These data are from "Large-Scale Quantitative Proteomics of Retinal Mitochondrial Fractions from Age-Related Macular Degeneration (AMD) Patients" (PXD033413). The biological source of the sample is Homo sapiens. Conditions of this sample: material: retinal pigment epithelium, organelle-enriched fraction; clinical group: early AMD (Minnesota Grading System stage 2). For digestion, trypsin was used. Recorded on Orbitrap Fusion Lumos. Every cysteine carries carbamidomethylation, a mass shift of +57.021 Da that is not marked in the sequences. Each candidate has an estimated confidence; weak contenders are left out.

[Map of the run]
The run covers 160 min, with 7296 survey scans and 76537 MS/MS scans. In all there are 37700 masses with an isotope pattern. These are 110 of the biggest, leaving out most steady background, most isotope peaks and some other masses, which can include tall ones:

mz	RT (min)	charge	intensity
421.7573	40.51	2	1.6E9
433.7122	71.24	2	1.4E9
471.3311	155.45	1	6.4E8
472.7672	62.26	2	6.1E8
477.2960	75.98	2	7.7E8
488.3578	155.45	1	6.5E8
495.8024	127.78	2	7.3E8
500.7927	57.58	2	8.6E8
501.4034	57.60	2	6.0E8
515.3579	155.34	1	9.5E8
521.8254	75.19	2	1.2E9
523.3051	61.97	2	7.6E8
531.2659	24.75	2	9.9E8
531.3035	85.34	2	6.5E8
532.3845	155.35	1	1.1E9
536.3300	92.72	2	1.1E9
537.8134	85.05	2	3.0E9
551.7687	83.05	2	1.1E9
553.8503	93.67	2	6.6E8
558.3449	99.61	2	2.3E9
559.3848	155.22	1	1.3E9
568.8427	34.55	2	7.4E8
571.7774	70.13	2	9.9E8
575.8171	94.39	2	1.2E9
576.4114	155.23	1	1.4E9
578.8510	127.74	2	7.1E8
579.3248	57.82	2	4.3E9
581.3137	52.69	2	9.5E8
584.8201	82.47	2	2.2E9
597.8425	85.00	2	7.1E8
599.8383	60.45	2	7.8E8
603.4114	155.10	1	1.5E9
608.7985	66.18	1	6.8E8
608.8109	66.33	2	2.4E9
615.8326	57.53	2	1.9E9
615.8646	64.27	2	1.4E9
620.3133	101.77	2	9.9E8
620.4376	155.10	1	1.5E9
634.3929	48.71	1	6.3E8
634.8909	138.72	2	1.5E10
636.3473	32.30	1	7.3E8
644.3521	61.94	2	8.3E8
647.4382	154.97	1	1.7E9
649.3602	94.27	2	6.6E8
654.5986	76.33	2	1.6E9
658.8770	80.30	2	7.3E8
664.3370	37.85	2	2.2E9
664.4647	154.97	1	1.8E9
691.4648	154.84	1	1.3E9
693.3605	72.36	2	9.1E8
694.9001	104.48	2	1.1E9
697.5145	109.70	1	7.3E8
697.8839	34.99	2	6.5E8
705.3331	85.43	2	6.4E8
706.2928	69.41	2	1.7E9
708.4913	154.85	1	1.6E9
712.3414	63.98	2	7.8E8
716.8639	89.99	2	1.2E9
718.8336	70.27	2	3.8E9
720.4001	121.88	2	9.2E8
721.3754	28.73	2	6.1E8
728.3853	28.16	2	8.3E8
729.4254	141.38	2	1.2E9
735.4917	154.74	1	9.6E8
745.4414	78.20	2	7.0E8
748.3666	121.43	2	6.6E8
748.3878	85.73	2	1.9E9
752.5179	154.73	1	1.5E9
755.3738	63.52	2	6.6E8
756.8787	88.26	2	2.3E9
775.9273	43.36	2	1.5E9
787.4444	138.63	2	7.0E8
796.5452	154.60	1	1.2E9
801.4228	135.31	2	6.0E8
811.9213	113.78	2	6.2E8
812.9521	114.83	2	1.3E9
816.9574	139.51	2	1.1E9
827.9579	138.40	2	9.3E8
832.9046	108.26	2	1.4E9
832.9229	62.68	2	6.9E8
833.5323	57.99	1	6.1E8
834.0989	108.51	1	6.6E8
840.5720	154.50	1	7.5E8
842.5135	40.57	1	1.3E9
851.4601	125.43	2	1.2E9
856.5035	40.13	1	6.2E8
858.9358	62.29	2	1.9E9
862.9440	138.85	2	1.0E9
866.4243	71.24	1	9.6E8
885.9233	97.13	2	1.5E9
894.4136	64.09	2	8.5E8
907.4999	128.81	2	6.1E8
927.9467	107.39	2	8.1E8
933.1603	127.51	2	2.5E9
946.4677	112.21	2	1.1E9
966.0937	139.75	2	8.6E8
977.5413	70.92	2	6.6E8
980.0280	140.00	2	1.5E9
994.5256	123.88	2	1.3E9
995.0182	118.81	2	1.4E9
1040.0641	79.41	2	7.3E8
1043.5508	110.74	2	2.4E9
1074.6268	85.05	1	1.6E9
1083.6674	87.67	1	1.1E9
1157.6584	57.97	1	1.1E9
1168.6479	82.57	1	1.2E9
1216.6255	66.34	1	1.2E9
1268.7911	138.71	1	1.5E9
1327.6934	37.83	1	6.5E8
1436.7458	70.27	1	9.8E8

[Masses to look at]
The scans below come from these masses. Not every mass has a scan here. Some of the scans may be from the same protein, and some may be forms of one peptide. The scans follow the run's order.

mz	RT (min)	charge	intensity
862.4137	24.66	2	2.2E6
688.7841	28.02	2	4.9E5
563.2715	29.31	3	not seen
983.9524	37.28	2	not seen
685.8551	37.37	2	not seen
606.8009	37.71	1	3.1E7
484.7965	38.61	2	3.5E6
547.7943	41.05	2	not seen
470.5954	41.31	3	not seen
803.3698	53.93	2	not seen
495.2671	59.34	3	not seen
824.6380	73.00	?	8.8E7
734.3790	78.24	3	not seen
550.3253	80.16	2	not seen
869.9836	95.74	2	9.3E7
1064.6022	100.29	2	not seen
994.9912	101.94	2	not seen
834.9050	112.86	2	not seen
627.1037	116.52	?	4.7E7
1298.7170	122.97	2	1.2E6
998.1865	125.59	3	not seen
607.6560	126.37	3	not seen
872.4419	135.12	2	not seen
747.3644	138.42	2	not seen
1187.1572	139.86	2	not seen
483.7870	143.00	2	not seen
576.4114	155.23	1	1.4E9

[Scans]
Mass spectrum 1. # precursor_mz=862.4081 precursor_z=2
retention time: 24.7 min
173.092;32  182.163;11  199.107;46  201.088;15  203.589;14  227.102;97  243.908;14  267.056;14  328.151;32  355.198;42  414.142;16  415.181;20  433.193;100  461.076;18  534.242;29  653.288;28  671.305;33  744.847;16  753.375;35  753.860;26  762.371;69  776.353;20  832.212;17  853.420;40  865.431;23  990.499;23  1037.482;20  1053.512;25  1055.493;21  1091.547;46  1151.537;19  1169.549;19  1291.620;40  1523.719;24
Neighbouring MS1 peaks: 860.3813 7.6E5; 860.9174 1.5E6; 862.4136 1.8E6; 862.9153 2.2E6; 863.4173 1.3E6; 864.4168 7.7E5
Putative peptide: AEPEKNGEVVHTPETS (confidence 90%)
Protein: Monocarboxylate transporter 4 (SLC16A3, O15427)
Peaks accounted for: {"433.19": "y4", "534.24": "y5", "671.31": "y6", "1055.49": "y10", "1169.55": "y11", "1523.72": "y14", "762.37": "y14^2+", "201.09": "b2", "1053.51": "b10", "1291.62": "b12", "415.18": "y4-18", "653.29": "y6-18", "1037.48": "y10-18", "1151.54": "y11-18", "753.38": "y14-18^2+", "753.86": "y14-17^2+", "173.09": "a2", "853.42": "prec-18^2+", "199.11": "internal TP", "227.10": "internal EP", "328.15": "internal TPE", "355.20": "internal PEK"}

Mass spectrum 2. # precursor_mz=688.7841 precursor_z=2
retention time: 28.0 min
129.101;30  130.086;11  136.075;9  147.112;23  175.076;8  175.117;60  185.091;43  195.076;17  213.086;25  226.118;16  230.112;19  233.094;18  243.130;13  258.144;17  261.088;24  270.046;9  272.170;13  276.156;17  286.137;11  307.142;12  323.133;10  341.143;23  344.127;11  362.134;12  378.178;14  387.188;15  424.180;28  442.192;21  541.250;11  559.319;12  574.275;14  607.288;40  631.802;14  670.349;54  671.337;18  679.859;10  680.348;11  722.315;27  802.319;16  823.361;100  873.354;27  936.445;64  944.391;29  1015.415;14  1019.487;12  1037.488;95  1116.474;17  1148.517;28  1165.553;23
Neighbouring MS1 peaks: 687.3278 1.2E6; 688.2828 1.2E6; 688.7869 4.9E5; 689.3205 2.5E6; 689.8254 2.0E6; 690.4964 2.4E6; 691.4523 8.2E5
Putative peptide: METAAATCYACK (confidence 99%)
Protein: Phospholipid-transporting ATPase IH (ATP11A, P98196)
Peaks accounted for: {"147.11": "y1", "307.14": "y2", "378.18": "y3", "802.32": "y6", "873.35": "y7", "944.39": "y8", "1015.42": "y9", "1116.47": "y10", "261.09": "b2", "362.13": "b3", "129.10": "y1-18", "130.09": "y1-17", "344.13": "b3-18", "233.09": "a2", "136.08": "Y immonium"}
Another precursor seems to contribute: DPQTLTDTTEEK [z=2] - b2 213.09, y2 276.16, b3 341.14, b4 442.19, y5 607.29, y6 722.32, y7 823.36, y8 936.45, y9 1037.49, y10 1165.55

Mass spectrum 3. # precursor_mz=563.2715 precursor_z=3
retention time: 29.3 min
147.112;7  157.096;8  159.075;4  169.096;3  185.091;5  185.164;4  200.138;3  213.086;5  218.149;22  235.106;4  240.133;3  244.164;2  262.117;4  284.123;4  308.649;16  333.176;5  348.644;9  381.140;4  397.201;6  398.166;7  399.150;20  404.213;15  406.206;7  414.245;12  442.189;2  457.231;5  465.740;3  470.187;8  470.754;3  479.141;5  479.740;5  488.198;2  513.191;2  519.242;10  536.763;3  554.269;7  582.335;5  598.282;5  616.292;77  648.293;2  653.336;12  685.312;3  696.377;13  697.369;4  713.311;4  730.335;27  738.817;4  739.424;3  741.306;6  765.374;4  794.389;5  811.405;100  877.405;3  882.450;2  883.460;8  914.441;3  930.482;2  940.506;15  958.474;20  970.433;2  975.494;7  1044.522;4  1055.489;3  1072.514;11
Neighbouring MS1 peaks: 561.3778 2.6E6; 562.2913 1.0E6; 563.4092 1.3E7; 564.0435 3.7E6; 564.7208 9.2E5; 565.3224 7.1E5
Putative peptide: GTVRPANDFNPDADAK (confidence 99%)
Protein: Annexin A6 (ANXA6, P08133)
Peaks accounted for: {"147.11": "y1", "218.15": "y2", "333.18": "y3", "404.21": "y4", "519.24": "y5", "616.29": "y6", "308.65": "y6^2+", "730.34": "y7", "877.41": "y8", "765.37": "y14^2+", "159.08": "b2", "414.25": "b4", "582.34": "b6", "696.38": "b7", "811.41": "b8", "406.21": "b8^2+", "958.47": "b9", "479.74": "b9^2+", "1072.51": "b10", "536.76": "b10^2+", "200.14": "y2-18", "598.28": "y6-18", "713.31": "y7-17", "240.13": "b3-18", "397.20": "b8-18^2+", "1055.49": "b10-17", "930.48": "a9", "1044.52": "a10", "169.10": "internal PA", "185.09": "internal PD-28", "213.09": "internal PD", "262.12": "internal FN", "284.12": "internal PDA", "398.17": "internal PAND", "399.15": "internal PDAD", "470.19": "internal PDADA"}

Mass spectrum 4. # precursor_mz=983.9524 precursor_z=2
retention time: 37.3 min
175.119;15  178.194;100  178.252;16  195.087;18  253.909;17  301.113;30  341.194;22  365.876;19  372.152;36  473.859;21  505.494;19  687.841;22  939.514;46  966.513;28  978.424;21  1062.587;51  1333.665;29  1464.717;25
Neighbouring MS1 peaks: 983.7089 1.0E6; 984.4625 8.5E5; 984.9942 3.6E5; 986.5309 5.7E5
Putative peptide: ADNAMNQCPVHFIQHGK (confidence 90%)
Protein: Phospholipid-transporting ATPase IH (ATP11A, P98196)
Peaks accounted for: {"341.19": "y3", "1062.59": "y9", "1464.72": "y12", "301.11": "b3", "372.15": "b4"}

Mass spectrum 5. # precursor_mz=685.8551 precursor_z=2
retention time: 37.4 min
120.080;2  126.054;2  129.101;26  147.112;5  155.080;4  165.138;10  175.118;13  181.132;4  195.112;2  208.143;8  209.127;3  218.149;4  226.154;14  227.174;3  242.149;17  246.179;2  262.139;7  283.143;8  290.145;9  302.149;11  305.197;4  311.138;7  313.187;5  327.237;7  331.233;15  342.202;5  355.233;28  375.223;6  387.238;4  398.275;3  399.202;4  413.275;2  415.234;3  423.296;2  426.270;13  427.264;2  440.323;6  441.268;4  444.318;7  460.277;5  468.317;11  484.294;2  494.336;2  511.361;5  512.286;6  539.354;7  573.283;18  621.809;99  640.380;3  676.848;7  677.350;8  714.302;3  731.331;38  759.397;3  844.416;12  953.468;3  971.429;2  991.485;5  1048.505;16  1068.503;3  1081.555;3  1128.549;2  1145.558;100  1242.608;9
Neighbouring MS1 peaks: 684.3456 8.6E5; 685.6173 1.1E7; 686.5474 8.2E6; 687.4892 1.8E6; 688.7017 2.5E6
Putative peptide: KPPGFLPTNEDR (confidence 99%)
Protein: Sodium/iodide cotransporter (SLC5A5, Q92911)
Peaks accounted for: {"175.12": "y1", "290.15": "y2", "731.33": "y6", "844.42": "y7", "991.49": "y8", "1048.51": "y9", "1145.56": "y10", "573.28": "y10^2+", "1242.61": "y11", "621.81": "y11^2+", "226.15": "b2", "640.38": "b6", "714.30": "y6-17", "208.14": "b2-18", "209.13": "b2-17", "305.20": "b3-18", "676.85": "prec-18^2+", "677.35": "prec-17^2+", "155.08": "internal PG", "195.11": "internal PP", "302.15": "internal PGF", "399.20": "internal PPGF", "415.23": "internal PGFL", "512.29": "internal PPGFL", "120.08": "F immonium"}

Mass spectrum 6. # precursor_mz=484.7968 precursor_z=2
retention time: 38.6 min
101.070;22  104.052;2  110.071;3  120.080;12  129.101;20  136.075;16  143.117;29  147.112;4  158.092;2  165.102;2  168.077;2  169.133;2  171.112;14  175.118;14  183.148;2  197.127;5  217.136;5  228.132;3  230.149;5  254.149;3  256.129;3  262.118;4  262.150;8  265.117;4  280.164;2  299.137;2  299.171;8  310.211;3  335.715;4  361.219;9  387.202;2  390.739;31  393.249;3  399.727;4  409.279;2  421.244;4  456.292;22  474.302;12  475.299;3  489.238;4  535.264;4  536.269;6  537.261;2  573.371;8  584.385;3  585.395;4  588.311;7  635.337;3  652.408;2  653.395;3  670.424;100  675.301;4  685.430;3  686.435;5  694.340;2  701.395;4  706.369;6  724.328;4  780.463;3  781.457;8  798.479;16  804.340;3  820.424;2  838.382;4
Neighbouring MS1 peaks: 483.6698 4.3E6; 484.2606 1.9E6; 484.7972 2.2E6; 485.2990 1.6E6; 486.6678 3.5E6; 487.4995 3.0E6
Putative peptide: AVQPVLVSR (confidence 99%)
Protein: Lysophosphatidylcholine acyltransferase 2 (LPCAT2, Q7L5N7)
Peaks accounted for: {"175.12": "y1", "262.15": "y2", "361.22": "y3", "474.30": "y4", "573.37": "y5", "670.42": "y6", "335.72": "y6^2+", "798.48": "y7", "171.11": "b2", "299.17": "b3", "158.09": "y1-17", "456.29": "y4-18", "652.41": "y6-18", "653.40": "y6-17", "780.46": "y7-18", "781.46": "y7-17", "390.74": "y7-18^2+", "143.12": "a2", "169.13": "internal PV-28", "197.13": "internal PV", "228.13": "internal VQ", "310.21": "internal PVL", "409.28": "internal PVLV", "101.07": "Q immonium"}

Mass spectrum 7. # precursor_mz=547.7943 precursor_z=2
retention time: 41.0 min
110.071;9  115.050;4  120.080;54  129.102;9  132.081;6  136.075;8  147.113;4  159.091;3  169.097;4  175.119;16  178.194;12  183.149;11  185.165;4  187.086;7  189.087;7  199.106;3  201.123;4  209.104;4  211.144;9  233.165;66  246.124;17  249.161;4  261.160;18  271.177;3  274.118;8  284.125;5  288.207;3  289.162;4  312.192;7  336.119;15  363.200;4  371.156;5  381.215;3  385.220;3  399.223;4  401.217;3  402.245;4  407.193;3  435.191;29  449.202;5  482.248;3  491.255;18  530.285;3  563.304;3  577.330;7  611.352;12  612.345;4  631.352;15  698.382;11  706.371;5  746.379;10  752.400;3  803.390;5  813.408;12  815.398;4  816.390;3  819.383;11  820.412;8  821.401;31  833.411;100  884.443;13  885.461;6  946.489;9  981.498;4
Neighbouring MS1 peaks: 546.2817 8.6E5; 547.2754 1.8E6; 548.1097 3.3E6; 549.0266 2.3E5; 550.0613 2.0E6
Putative peptide: LPADSPIPER (confidence 99%)
Protein: Exostosin-2 (EXT2, Q93063)
Peaks accounted for: {"175.12": "y1", "401.22": "y3", "611.35": "y5", "698.38": "y6", "813.41": "y7", "884.44": "y8", "981.50": "y9", "491.26": "y9^2+", "211.14": "b2", "482.25": "y9-18^2+", "183.15": "a2"}
Another precursor seems to contribute: FLSDTQLNR [z=2] - b2 261.16, y2 289.16, y3 402.25, y5 631.35, y6 746.38, y7 833.41, y8 946.49

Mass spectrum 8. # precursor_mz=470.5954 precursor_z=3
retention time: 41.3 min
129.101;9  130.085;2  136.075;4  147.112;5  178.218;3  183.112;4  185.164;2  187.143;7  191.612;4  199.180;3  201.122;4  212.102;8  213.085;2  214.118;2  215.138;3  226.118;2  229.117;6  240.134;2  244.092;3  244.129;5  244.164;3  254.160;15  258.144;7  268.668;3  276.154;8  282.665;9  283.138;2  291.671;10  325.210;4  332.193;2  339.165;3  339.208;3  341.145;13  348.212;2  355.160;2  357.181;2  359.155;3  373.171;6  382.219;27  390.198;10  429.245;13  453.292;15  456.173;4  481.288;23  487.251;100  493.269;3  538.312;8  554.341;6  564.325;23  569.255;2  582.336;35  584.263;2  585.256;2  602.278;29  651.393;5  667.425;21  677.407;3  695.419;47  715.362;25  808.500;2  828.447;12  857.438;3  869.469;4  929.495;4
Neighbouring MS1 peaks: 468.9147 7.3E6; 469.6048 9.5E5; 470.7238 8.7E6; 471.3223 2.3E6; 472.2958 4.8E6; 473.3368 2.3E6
Putative peptide: RPQVTLLDPNEK (confidence 99%)
Protein: NADH-cytochrome b5 reductase 1 (CYB5R1, Q9UHQ9)
Peaks accounted for: {"147.11": "y1", "276.15": "y2", "390.20": "y3", "487.25": "y4", "244.13": "y4^2+", "602.28": "y5", "715.36": "y6", "828.45": "y7", "929.50": "y8", "254.16": "b2", "382.22": "b3", "191.61": "b3^2+", "481.29": "b4", "582.34": "b5", "291.67": "b5^2+", "695.42": "b6", "348.21": "b6^2+", "808.50": "b7", "129.10": "y1-18", "130.09": "y1-17", "258.14": "y2-18", "373.17": "y3-17", "584.26": "y5-18", "585.26": "y5-17", "564.33": "b5-18", "282.67": "b5-18^2+", "677.41": "b6-18", "339.21": "b6-18^2+", "453.29": "a4", "554.34": "a5", "667.43": "a6", "183.11": "internal VT-18", "187.14": "internal TL-28", "201.12": "internal VT", "212.10": "internal PN", "213.09": "internal DP", "215.14": "internal TL", "226.12": "internal PQ", "229.12": "internal LD", "244.09": "internal NE", "341.15": "internal PNE", "456.17": "internal DPNE"}

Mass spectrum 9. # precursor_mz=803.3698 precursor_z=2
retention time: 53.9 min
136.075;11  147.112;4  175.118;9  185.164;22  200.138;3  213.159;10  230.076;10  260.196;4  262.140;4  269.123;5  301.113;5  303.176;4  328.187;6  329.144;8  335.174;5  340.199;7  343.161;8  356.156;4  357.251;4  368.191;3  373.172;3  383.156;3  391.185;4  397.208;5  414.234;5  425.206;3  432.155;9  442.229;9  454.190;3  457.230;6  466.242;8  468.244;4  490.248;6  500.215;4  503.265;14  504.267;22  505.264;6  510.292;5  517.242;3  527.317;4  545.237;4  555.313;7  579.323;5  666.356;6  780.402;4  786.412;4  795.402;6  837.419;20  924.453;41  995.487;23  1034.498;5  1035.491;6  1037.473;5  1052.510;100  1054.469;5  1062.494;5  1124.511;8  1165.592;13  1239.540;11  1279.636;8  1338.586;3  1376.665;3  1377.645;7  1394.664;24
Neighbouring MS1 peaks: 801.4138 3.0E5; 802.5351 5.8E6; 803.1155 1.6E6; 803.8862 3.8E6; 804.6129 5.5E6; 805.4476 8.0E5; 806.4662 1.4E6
Putative peptide: PNGVNSVEMMDKER (confidence 70%); other (confidence 30%)
Protein: Pleckstrin homology domain-containing family A member 5 (PLEKHA5, Q9HAU0), if the peptide is right
Peaks accounted for: {"175.12": "y1", "1037.47": "y8", "1124.51": "y9", "269.12": "b3", "368.19": "b4", "340.20": "a4"}

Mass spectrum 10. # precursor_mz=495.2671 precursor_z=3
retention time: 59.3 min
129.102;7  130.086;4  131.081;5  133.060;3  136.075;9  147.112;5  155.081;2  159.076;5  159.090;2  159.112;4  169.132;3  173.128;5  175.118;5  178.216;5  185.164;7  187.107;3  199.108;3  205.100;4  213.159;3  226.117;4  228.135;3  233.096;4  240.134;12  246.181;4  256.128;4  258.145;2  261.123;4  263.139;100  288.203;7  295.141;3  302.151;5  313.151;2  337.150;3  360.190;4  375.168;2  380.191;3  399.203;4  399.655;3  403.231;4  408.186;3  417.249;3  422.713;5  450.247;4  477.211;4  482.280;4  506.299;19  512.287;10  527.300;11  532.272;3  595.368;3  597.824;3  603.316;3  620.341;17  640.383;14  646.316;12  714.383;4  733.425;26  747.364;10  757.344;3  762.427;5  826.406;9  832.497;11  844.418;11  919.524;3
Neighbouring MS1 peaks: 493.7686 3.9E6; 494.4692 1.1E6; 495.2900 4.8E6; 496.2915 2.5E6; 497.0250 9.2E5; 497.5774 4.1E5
Relative to scan 5, this peptide measures about 113.08 Da heavier. Recurring here: scan 5's b6. Shifted by that mass: scan 5's y1 to 288.20 (y2 here), y2 to 403.23 (y3 here), y6 to 844.42 (y7 here).
Putative peptide: KPPGFLPTNEDRL (confidence 99%)
Protein: Sodium/iodide cotransporter (SLC5A5, Q92911)
Peaks accounted for: {"288.20": "y2", "403.23": "y3", "532.27": "y4", "646.32": "y5", "747.36": "y6", "844.42": "y7", "422.71": "y7^2+", "527.30": "b5", "640.38": "b6", "826.41": "y7-18"}

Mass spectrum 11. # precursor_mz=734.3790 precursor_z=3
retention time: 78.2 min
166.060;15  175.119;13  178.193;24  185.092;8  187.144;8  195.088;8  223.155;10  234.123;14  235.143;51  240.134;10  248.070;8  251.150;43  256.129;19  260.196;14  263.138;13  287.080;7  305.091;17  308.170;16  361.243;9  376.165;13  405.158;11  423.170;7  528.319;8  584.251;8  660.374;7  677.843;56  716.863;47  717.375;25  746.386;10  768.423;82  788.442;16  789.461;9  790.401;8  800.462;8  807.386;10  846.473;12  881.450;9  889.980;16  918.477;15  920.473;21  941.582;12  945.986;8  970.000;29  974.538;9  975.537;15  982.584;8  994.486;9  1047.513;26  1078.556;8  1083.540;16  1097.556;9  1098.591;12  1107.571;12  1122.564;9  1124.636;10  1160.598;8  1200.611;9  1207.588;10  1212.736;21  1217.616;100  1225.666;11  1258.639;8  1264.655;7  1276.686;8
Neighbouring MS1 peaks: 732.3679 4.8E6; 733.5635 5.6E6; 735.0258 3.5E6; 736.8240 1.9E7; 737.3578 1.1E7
Putative peptide: YVCSGVPGRPPGLEEELTLK (confidence 90%)
Protein: Presenilin-2 (PSEN2, P49810)
Peaks accounted for: {"260.20": "y2", "361.24": "y3", "974.54": "y8", "1225.67": "y11", "768.42": "y14^2+", "846.47": "y16^2+", "889.98": "y17^2+", "970.00": "y18^2+", "263.14": "b2", "423.17": "b3", "405.16": "b3-18", "235.14": "a2", "287.08": "internal CSG-18", "305.09": "internal CSG"}

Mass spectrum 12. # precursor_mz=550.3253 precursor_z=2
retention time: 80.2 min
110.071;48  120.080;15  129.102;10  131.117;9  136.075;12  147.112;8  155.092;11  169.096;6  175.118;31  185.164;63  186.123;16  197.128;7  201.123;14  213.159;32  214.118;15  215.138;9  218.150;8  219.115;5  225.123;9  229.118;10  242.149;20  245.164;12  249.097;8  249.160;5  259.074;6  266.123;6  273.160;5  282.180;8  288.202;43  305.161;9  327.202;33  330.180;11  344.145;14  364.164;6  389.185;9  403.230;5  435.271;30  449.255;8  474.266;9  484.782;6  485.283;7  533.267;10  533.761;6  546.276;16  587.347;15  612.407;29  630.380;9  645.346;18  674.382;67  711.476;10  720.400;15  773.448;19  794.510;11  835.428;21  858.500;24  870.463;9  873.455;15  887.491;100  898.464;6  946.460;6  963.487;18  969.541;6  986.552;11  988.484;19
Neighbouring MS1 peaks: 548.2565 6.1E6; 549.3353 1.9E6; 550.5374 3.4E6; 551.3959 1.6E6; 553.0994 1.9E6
Putative peptide: IVNVSLADLR (confidence 99%)
Protein: Pleckstrin homology domain-containing family A member 5 (PLEKHA5, Q9HAU0)
Peaks accounted for: {"175.12": "y1", "288.20": "y2", "403.23": "y3", "474.27": "y4", "587.35": "y5", "674.38": "y6", "773.45": "y7", "887.49": "y8", "986.55": "y9", "213.16": "b2", "327.20": "b3", "870.46": "y8-17", "969.54": "y9-17", "484.78": "y9-18^2+", "185.16": "a2", "186.12": "internal VN-28", "201.12": "internal SL", "214.12": "internal VN", "229.12": "internal DL", "485.28": "y9-18^2+ iso1"}

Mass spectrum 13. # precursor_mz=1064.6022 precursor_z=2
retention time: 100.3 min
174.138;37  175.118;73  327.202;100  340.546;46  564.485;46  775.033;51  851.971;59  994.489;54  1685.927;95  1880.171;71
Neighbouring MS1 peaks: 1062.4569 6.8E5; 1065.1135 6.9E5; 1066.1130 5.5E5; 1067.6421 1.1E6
Putative peptide: VLNVPVAVIAGNRPNYLYR (confidence 60%); other (confidence 40%)
Protein: Protein O-linked-mannose beta-1,2-N-acetylglucosaminyltransferase 1 (POMGNT1, Q8WZA1), if the peptide is right
Peaks accounted for: {"175.12": "y1", "851.97": "y15^2+", "327.20": "b3", "1685.93": "y15-17"}

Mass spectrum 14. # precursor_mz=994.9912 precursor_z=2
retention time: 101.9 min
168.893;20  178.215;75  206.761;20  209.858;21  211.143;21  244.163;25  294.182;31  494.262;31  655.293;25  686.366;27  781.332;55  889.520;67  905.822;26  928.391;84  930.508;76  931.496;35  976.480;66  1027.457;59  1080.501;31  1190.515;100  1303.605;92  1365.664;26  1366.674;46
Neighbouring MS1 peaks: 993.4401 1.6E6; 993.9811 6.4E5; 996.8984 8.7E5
Putative peptide: ITKDEVLYVFPSDFCR (confidence 90%)
Protein: Lysosome membrane protein 2 (SCARB2, Q14108)
Peaks accounted for: {"928.39": "y7", "1027.46": "y8", "1190.52": "y9", "1303.61": "y10", "686.37": "b6"}

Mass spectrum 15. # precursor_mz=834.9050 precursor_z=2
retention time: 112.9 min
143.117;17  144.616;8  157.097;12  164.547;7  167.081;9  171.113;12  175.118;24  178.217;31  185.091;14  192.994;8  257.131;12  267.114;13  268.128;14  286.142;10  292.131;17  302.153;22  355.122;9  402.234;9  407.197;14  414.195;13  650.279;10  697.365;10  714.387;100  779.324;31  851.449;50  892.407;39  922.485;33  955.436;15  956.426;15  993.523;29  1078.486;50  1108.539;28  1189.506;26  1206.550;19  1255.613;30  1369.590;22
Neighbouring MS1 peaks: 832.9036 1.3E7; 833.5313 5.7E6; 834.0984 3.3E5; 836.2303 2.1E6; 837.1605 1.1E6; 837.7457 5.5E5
Putative peptide: PSTQFDAAHPTNVQR (confidence 99%)
Protein: Catenin beta-1 (CTNNB1, P35222)
Peaks accounted for: {"175.12": "y1", "714.39": "y6", "851.45": "y7", "922.49": "y8", "993.52": "y9", "1108.54": "y10", "1255.61": "y11", "185.09": "b2", "286.14": "b3", "414.20": "b4", "955.44": "b9", "697.37": "y6-17", "167.08": "b2-18", "268.13": "b3-18", "157.10": "a2"}

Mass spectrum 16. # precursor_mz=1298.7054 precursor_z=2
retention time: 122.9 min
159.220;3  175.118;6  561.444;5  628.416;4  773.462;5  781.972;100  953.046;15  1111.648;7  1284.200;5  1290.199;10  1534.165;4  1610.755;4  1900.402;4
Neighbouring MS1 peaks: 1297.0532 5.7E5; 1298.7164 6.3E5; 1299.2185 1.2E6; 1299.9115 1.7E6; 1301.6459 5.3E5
Putative peptide: INVYSDLNDPVVRPLGSENLLLR (confidence 60%); other (confidence 40%)
Protein: Phospholipid-transporting ATPase IH (ATP11A, P98196), if the peptide is right
Peaks accounted for: {"175.12": "y1", "628.42": "y5", "1111.65": "y10", "781.97": "y14^2+", "953.05": "y17^2+", "773.46": "y14-17^2+", "1290.20": "prec-17^2+"}

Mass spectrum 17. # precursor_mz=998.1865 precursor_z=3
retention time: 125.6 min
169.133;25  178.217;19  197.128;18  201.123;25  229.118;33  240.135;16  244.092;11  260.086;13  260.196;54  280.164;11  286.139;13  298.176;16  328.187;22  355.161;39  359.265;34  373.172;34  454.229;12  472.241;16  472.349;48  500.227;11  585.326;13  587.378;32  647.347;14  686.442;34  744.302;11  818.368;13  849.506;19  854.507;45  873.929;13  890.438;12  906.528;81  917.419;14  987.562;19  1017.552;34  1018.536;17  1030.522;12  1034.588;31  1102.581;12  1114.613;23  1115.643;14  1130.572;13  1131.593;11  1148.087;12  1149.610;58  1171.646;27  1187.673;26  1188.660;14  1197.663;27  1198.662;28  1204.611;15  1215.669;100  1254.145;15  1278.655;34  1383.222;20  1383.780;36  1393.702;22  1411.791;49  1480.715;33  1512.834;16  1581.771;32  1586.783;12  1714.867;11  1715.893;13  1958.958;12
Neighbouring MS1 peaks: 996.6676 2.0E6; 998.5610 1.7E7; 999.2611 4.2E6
Putative peptide: IDGSLVIRPYTPVTSDEDQGYVDLVIK (confidence 99%)
Protein: NADH-cytochrome b5 reductase 1 (CYB5R1, Q9UHQ9)
Peaks accounted for: {"260.20": "y2", "359.27": "y3", "472.35": "y4", "587.38": "y5", "686.44": "y6", "849.51": "y7", "906.53": "y8", "1034.59": "y9", "1149.61": "y10", "1278.66": "y11", "1480.72": "y13", "1581.77": "y14", "1148.09": "y20^2+", "1204.61": "y21^2+", "1254.15": "y22^2+", "229.12": "b2", "286.14": "b3", "373.17": "b4", "585.33": "b6", "854.51": "b8", "1114.61": "b10", "1215.67": "b11", "1411.79": "b13", "1512.83": "b14", "1958.96": "b18", "1017.55": "y9-17", "1131.59": "y10-18", "355.16": "b4-18", "1197.66": "b11-18", "201.12": "a2", "1187.67": "a11", "169.13": "internal PV-28", "197.13": "internal PV", "244.09": "internal DQ", "260.09": "internal DGS", "280.16": "internal TPV-18", "298.18": "internal TPV", "328.19": "internal VDL", "1198.66": "b11-18 iso1"}

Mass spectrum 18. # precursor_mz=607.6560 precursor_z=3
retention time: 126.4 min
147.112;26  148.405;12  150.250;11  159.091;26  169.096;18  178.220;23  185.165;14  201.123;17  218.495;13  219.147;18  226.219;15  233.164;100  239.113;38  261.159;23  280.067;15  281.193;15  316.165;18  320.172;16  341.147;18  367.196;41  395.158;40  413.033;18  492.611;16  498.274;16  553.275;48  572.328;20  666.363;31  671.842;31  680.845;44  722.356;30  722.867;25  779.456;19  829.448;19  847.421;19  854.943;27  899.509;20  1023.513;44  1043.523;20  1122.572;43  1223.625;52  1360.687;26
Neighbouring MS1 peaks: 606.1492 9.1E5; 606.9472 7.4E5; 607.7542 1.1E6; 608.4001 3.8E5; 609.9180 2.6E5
Putative peptide: LFVTHTVDELLWGYK (confidence 99%)
Protein: Lysosome membrane protein 2 (SCARB2, Q14108)
Peaks accounted for: {"147.11": "y1", "367.20": "y3", "553.28": "y4", "666.36": "y5", "1023.51": "y8", "1122.57": "y9", "1223.63": "y10", "1360.69": "y11", "680.85": "y11^2+", "261.16": "b2", "671.84": "y11-18^2+", "233.16": "a2", "201.12": "internal VT", "239.11": "internal TH", "159.09": "W immonium"}

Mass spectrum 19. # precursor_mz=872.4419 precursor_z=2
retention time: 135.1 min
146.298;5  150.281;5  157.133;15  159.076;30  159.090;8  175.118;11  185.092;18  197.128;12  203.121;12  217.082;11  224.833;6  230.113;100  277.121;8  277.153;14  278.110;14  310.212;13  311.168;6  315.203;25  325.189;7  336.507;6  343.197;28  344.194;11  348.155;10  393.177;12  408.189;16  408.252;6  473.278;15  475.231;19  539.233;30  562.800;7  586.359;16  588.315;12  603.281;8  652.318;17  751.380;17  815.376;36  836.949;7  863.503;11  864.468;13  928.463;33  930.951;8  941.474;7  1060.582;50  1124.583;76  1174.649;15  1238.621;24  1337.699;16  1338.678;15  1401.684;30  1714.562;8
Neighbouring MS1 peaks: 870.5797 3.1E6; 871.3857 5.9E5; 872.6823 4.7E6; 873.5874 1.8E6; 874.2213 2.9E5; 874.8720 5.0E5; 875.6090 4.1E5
Putative peptide: SAAIYNPVIYIMM[Oxidation]NK (confidence 95%)
Protein: Rhodopsin (RHO, P08100)
Peaks accounted for: {"408.19": "y3", "539.23": "y4", "652.32": "y5", "815.38": "y6", "928.46": "y7", "1124.58": "y9", "562.80": "y9^2+", "1238.62": "y10", "1401.68": "y11", "159.08": "b2", "230.11": "b3", "343.20": "b4", "344.19": "y3-64", "475.23": "y4-64", "588.32": "y5-64", "751.38": "y6-64", "864.47": "y7-64", "1060.58": "y9-64", "325.19": "b4-18", "603.28": "b6-17", "315.20": "a4", "197.13": "internal PV", "277.15": "internal IY", "310.21": "internal PVI", "311.17": "internal NPV", "473.28": "internal PVIY", "586.36": "internal PVIYI"}

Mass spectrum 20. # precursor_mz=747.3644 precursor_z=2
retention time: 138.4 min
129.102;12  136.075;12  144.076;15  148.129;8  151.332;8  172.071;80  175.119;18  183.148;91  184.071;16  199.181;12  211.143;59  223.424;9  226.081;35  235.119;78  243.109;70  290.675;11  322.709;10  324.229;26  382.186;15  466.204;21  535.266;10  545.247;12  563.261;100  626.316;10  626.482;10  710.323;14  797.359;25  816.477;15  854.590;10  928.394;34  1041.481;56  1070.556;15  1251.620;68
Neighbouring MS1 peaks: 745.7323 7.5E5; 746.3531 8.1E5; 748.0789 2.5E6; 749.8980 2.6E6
Putative peptide: NGAPIIMSFPHFY (confidence 99%)
Protein: Lysosome membrane protein 2 (SCARB2, Q14108)
Peaks accounted for: {"466.20": "y3", "563.26": "y4", "710.32": "y5", "797.36": "y6", "928.39": "y7", "1041.48": "y8", "1251.62": "y10", "626.32": "y10^2+", "172.07": "b2", "243.11": "b3", "545.25": "y4-18", "226.08": "b3-17", "144.08": "a2", "183.15": "internal PI-28", "211.14": "internal PI", "235.12": "internal PH", "324.23": "internal PII", "382.19": "internal FPH", "136.08": "Y immonium"}

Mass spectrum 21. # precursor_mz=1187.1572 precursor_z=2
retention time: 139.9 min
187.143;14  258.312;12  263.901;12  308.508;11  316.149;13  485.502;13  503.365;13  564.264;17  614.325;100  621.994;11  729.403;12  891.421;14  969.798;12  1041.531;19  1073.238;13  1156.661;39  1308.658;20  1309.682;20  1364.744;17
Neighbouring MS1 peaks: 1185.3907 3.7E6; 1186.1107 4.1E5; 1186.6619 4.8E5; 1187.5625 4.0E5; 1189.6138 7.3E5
Putative peptide: no peptide assigned

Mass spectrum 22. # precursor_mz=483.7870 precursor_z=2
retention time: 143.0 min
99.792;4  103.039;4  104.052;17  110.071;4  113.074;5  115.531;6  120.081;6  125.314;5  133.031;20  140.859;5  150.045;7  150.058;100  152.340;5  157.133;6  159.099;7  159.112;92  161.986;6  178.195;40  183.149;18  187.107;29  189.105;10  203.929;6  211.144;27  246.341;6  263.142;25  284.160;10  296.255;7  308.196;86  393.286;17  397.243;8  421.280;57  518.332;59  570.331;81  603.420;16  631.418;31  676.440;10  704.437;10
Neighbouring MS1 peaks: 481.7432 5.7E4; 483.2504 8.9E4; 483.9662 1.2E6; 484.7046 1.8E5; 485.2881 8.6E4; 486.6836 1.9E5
Putative peptide: SVPLPPLIM (confidence 98%)
Protein: Microfibrillar-associated protein 3-like (MFAP3L, O75121)
Peaks accounted for: {"150.06": "y1", "263.14": "y2", "570.33": "y5", "187.11": "b2", "284.16": "b3", "397.24": "b4", "704.44": "b7", "159.11": "a2", "676.44": "a7", "183.15": "internal PL-28", "211.14": "internal PL", "308.20": "internal PLP", "421.28": "internal LPPL", "518.33": "internal PLPPL", "631.42": "internal PLPPLI", "104.05": "M immonium"}

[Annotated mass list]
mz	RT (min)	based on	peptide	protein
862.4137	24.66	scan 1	AEPEKNGEVVHTPETS	SLC16A3
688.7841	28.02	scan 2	METAAATCYACK	ATP11A
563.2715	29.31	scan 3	GTVRPANDFNPDADAK	ANXA6
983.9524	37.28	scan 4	ADNAMNQCPVHFIQHGK	ATP11A
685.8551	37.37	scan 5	KPPGFLPTNEDR	SLC5A5
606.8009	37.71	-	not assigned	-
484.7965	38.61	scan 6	AVQPVLVSR	LPCAT2
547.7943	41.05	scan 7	LPADSPIPER	EXT2
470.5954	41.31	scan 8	RPQVTLLDPNEK	CYB5R1
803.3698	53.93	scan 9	PNGVNSVEMMDKER (uncertain)	PLEKHA5, if the peptide is right
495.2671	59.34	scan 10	KPPGFLPTNEDRL	SLC5A5
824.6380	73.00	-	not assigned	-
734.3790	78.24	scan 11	YVCSGVPGRPPGLEEELTLK	PSEN2
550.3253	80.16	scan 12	IVNVSLADLR	PLEKHA5
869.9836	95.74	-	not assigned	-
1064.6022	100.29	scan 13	VLNVPVAVIAGNRPNYLYR (uncertain)	POMGNT1, if the peptide is right
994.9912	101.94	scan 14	ITKDEVLYVFPSDFCR	SCARB2
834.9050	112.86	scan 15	PSTQFDAAHPTNVQR	CTNNB1
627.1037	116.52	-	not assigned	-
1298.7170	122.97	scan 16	INVYSDLNDPVVRPLGSENLLLR (uncertain)	ATP11A, if the peptide is right
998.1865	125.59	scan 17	IDGSLVIRPYTPVTSDEDQGYVDLVIK	CYB5R1
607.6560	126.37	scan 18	LFVTHTVDELLWGYK	SCARB2
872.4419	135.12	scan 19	SAAIYNPVIYIMM[Oxidation]NK	RHO
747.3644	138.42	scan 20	NGAPIIMSFPHFY	SCARB2
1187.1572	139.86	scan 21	not assigned	-
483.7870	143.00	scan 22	SVPLPPLIM	MFAP3L
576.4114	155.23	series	likely an ethoxylated polymer, in a series with steps of C2H4O	-

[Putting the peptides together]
- Scans 2 and 4: 2 peptides of Phospholipid-transporting ATPase IH (ATP11A, P98196). These scans cover residues 121-137 and 691-702 of its 1134 residues. Scan 16 may belong here too.
- Scans 5 and 10: 2 peptides of Sodium/iodide cotransporter (SLC5A5, Q92911). These scans cover residues 600-612 of its 643 residues.
- Scans 8 and 17: 2 peptides of NADH-cytochrome b5 reductase 1 (CYB5R1, Q9UHQ9). These scans cover residues 35-46 and 89-115 of its 305 residues.
- Scans 14, 18 and 20: 3 peptides of Lysosome membrane protein 2 (SCARB2, Q14108). These scans cover residues 167-181, 260-275 and 331-343 of its 478 residues.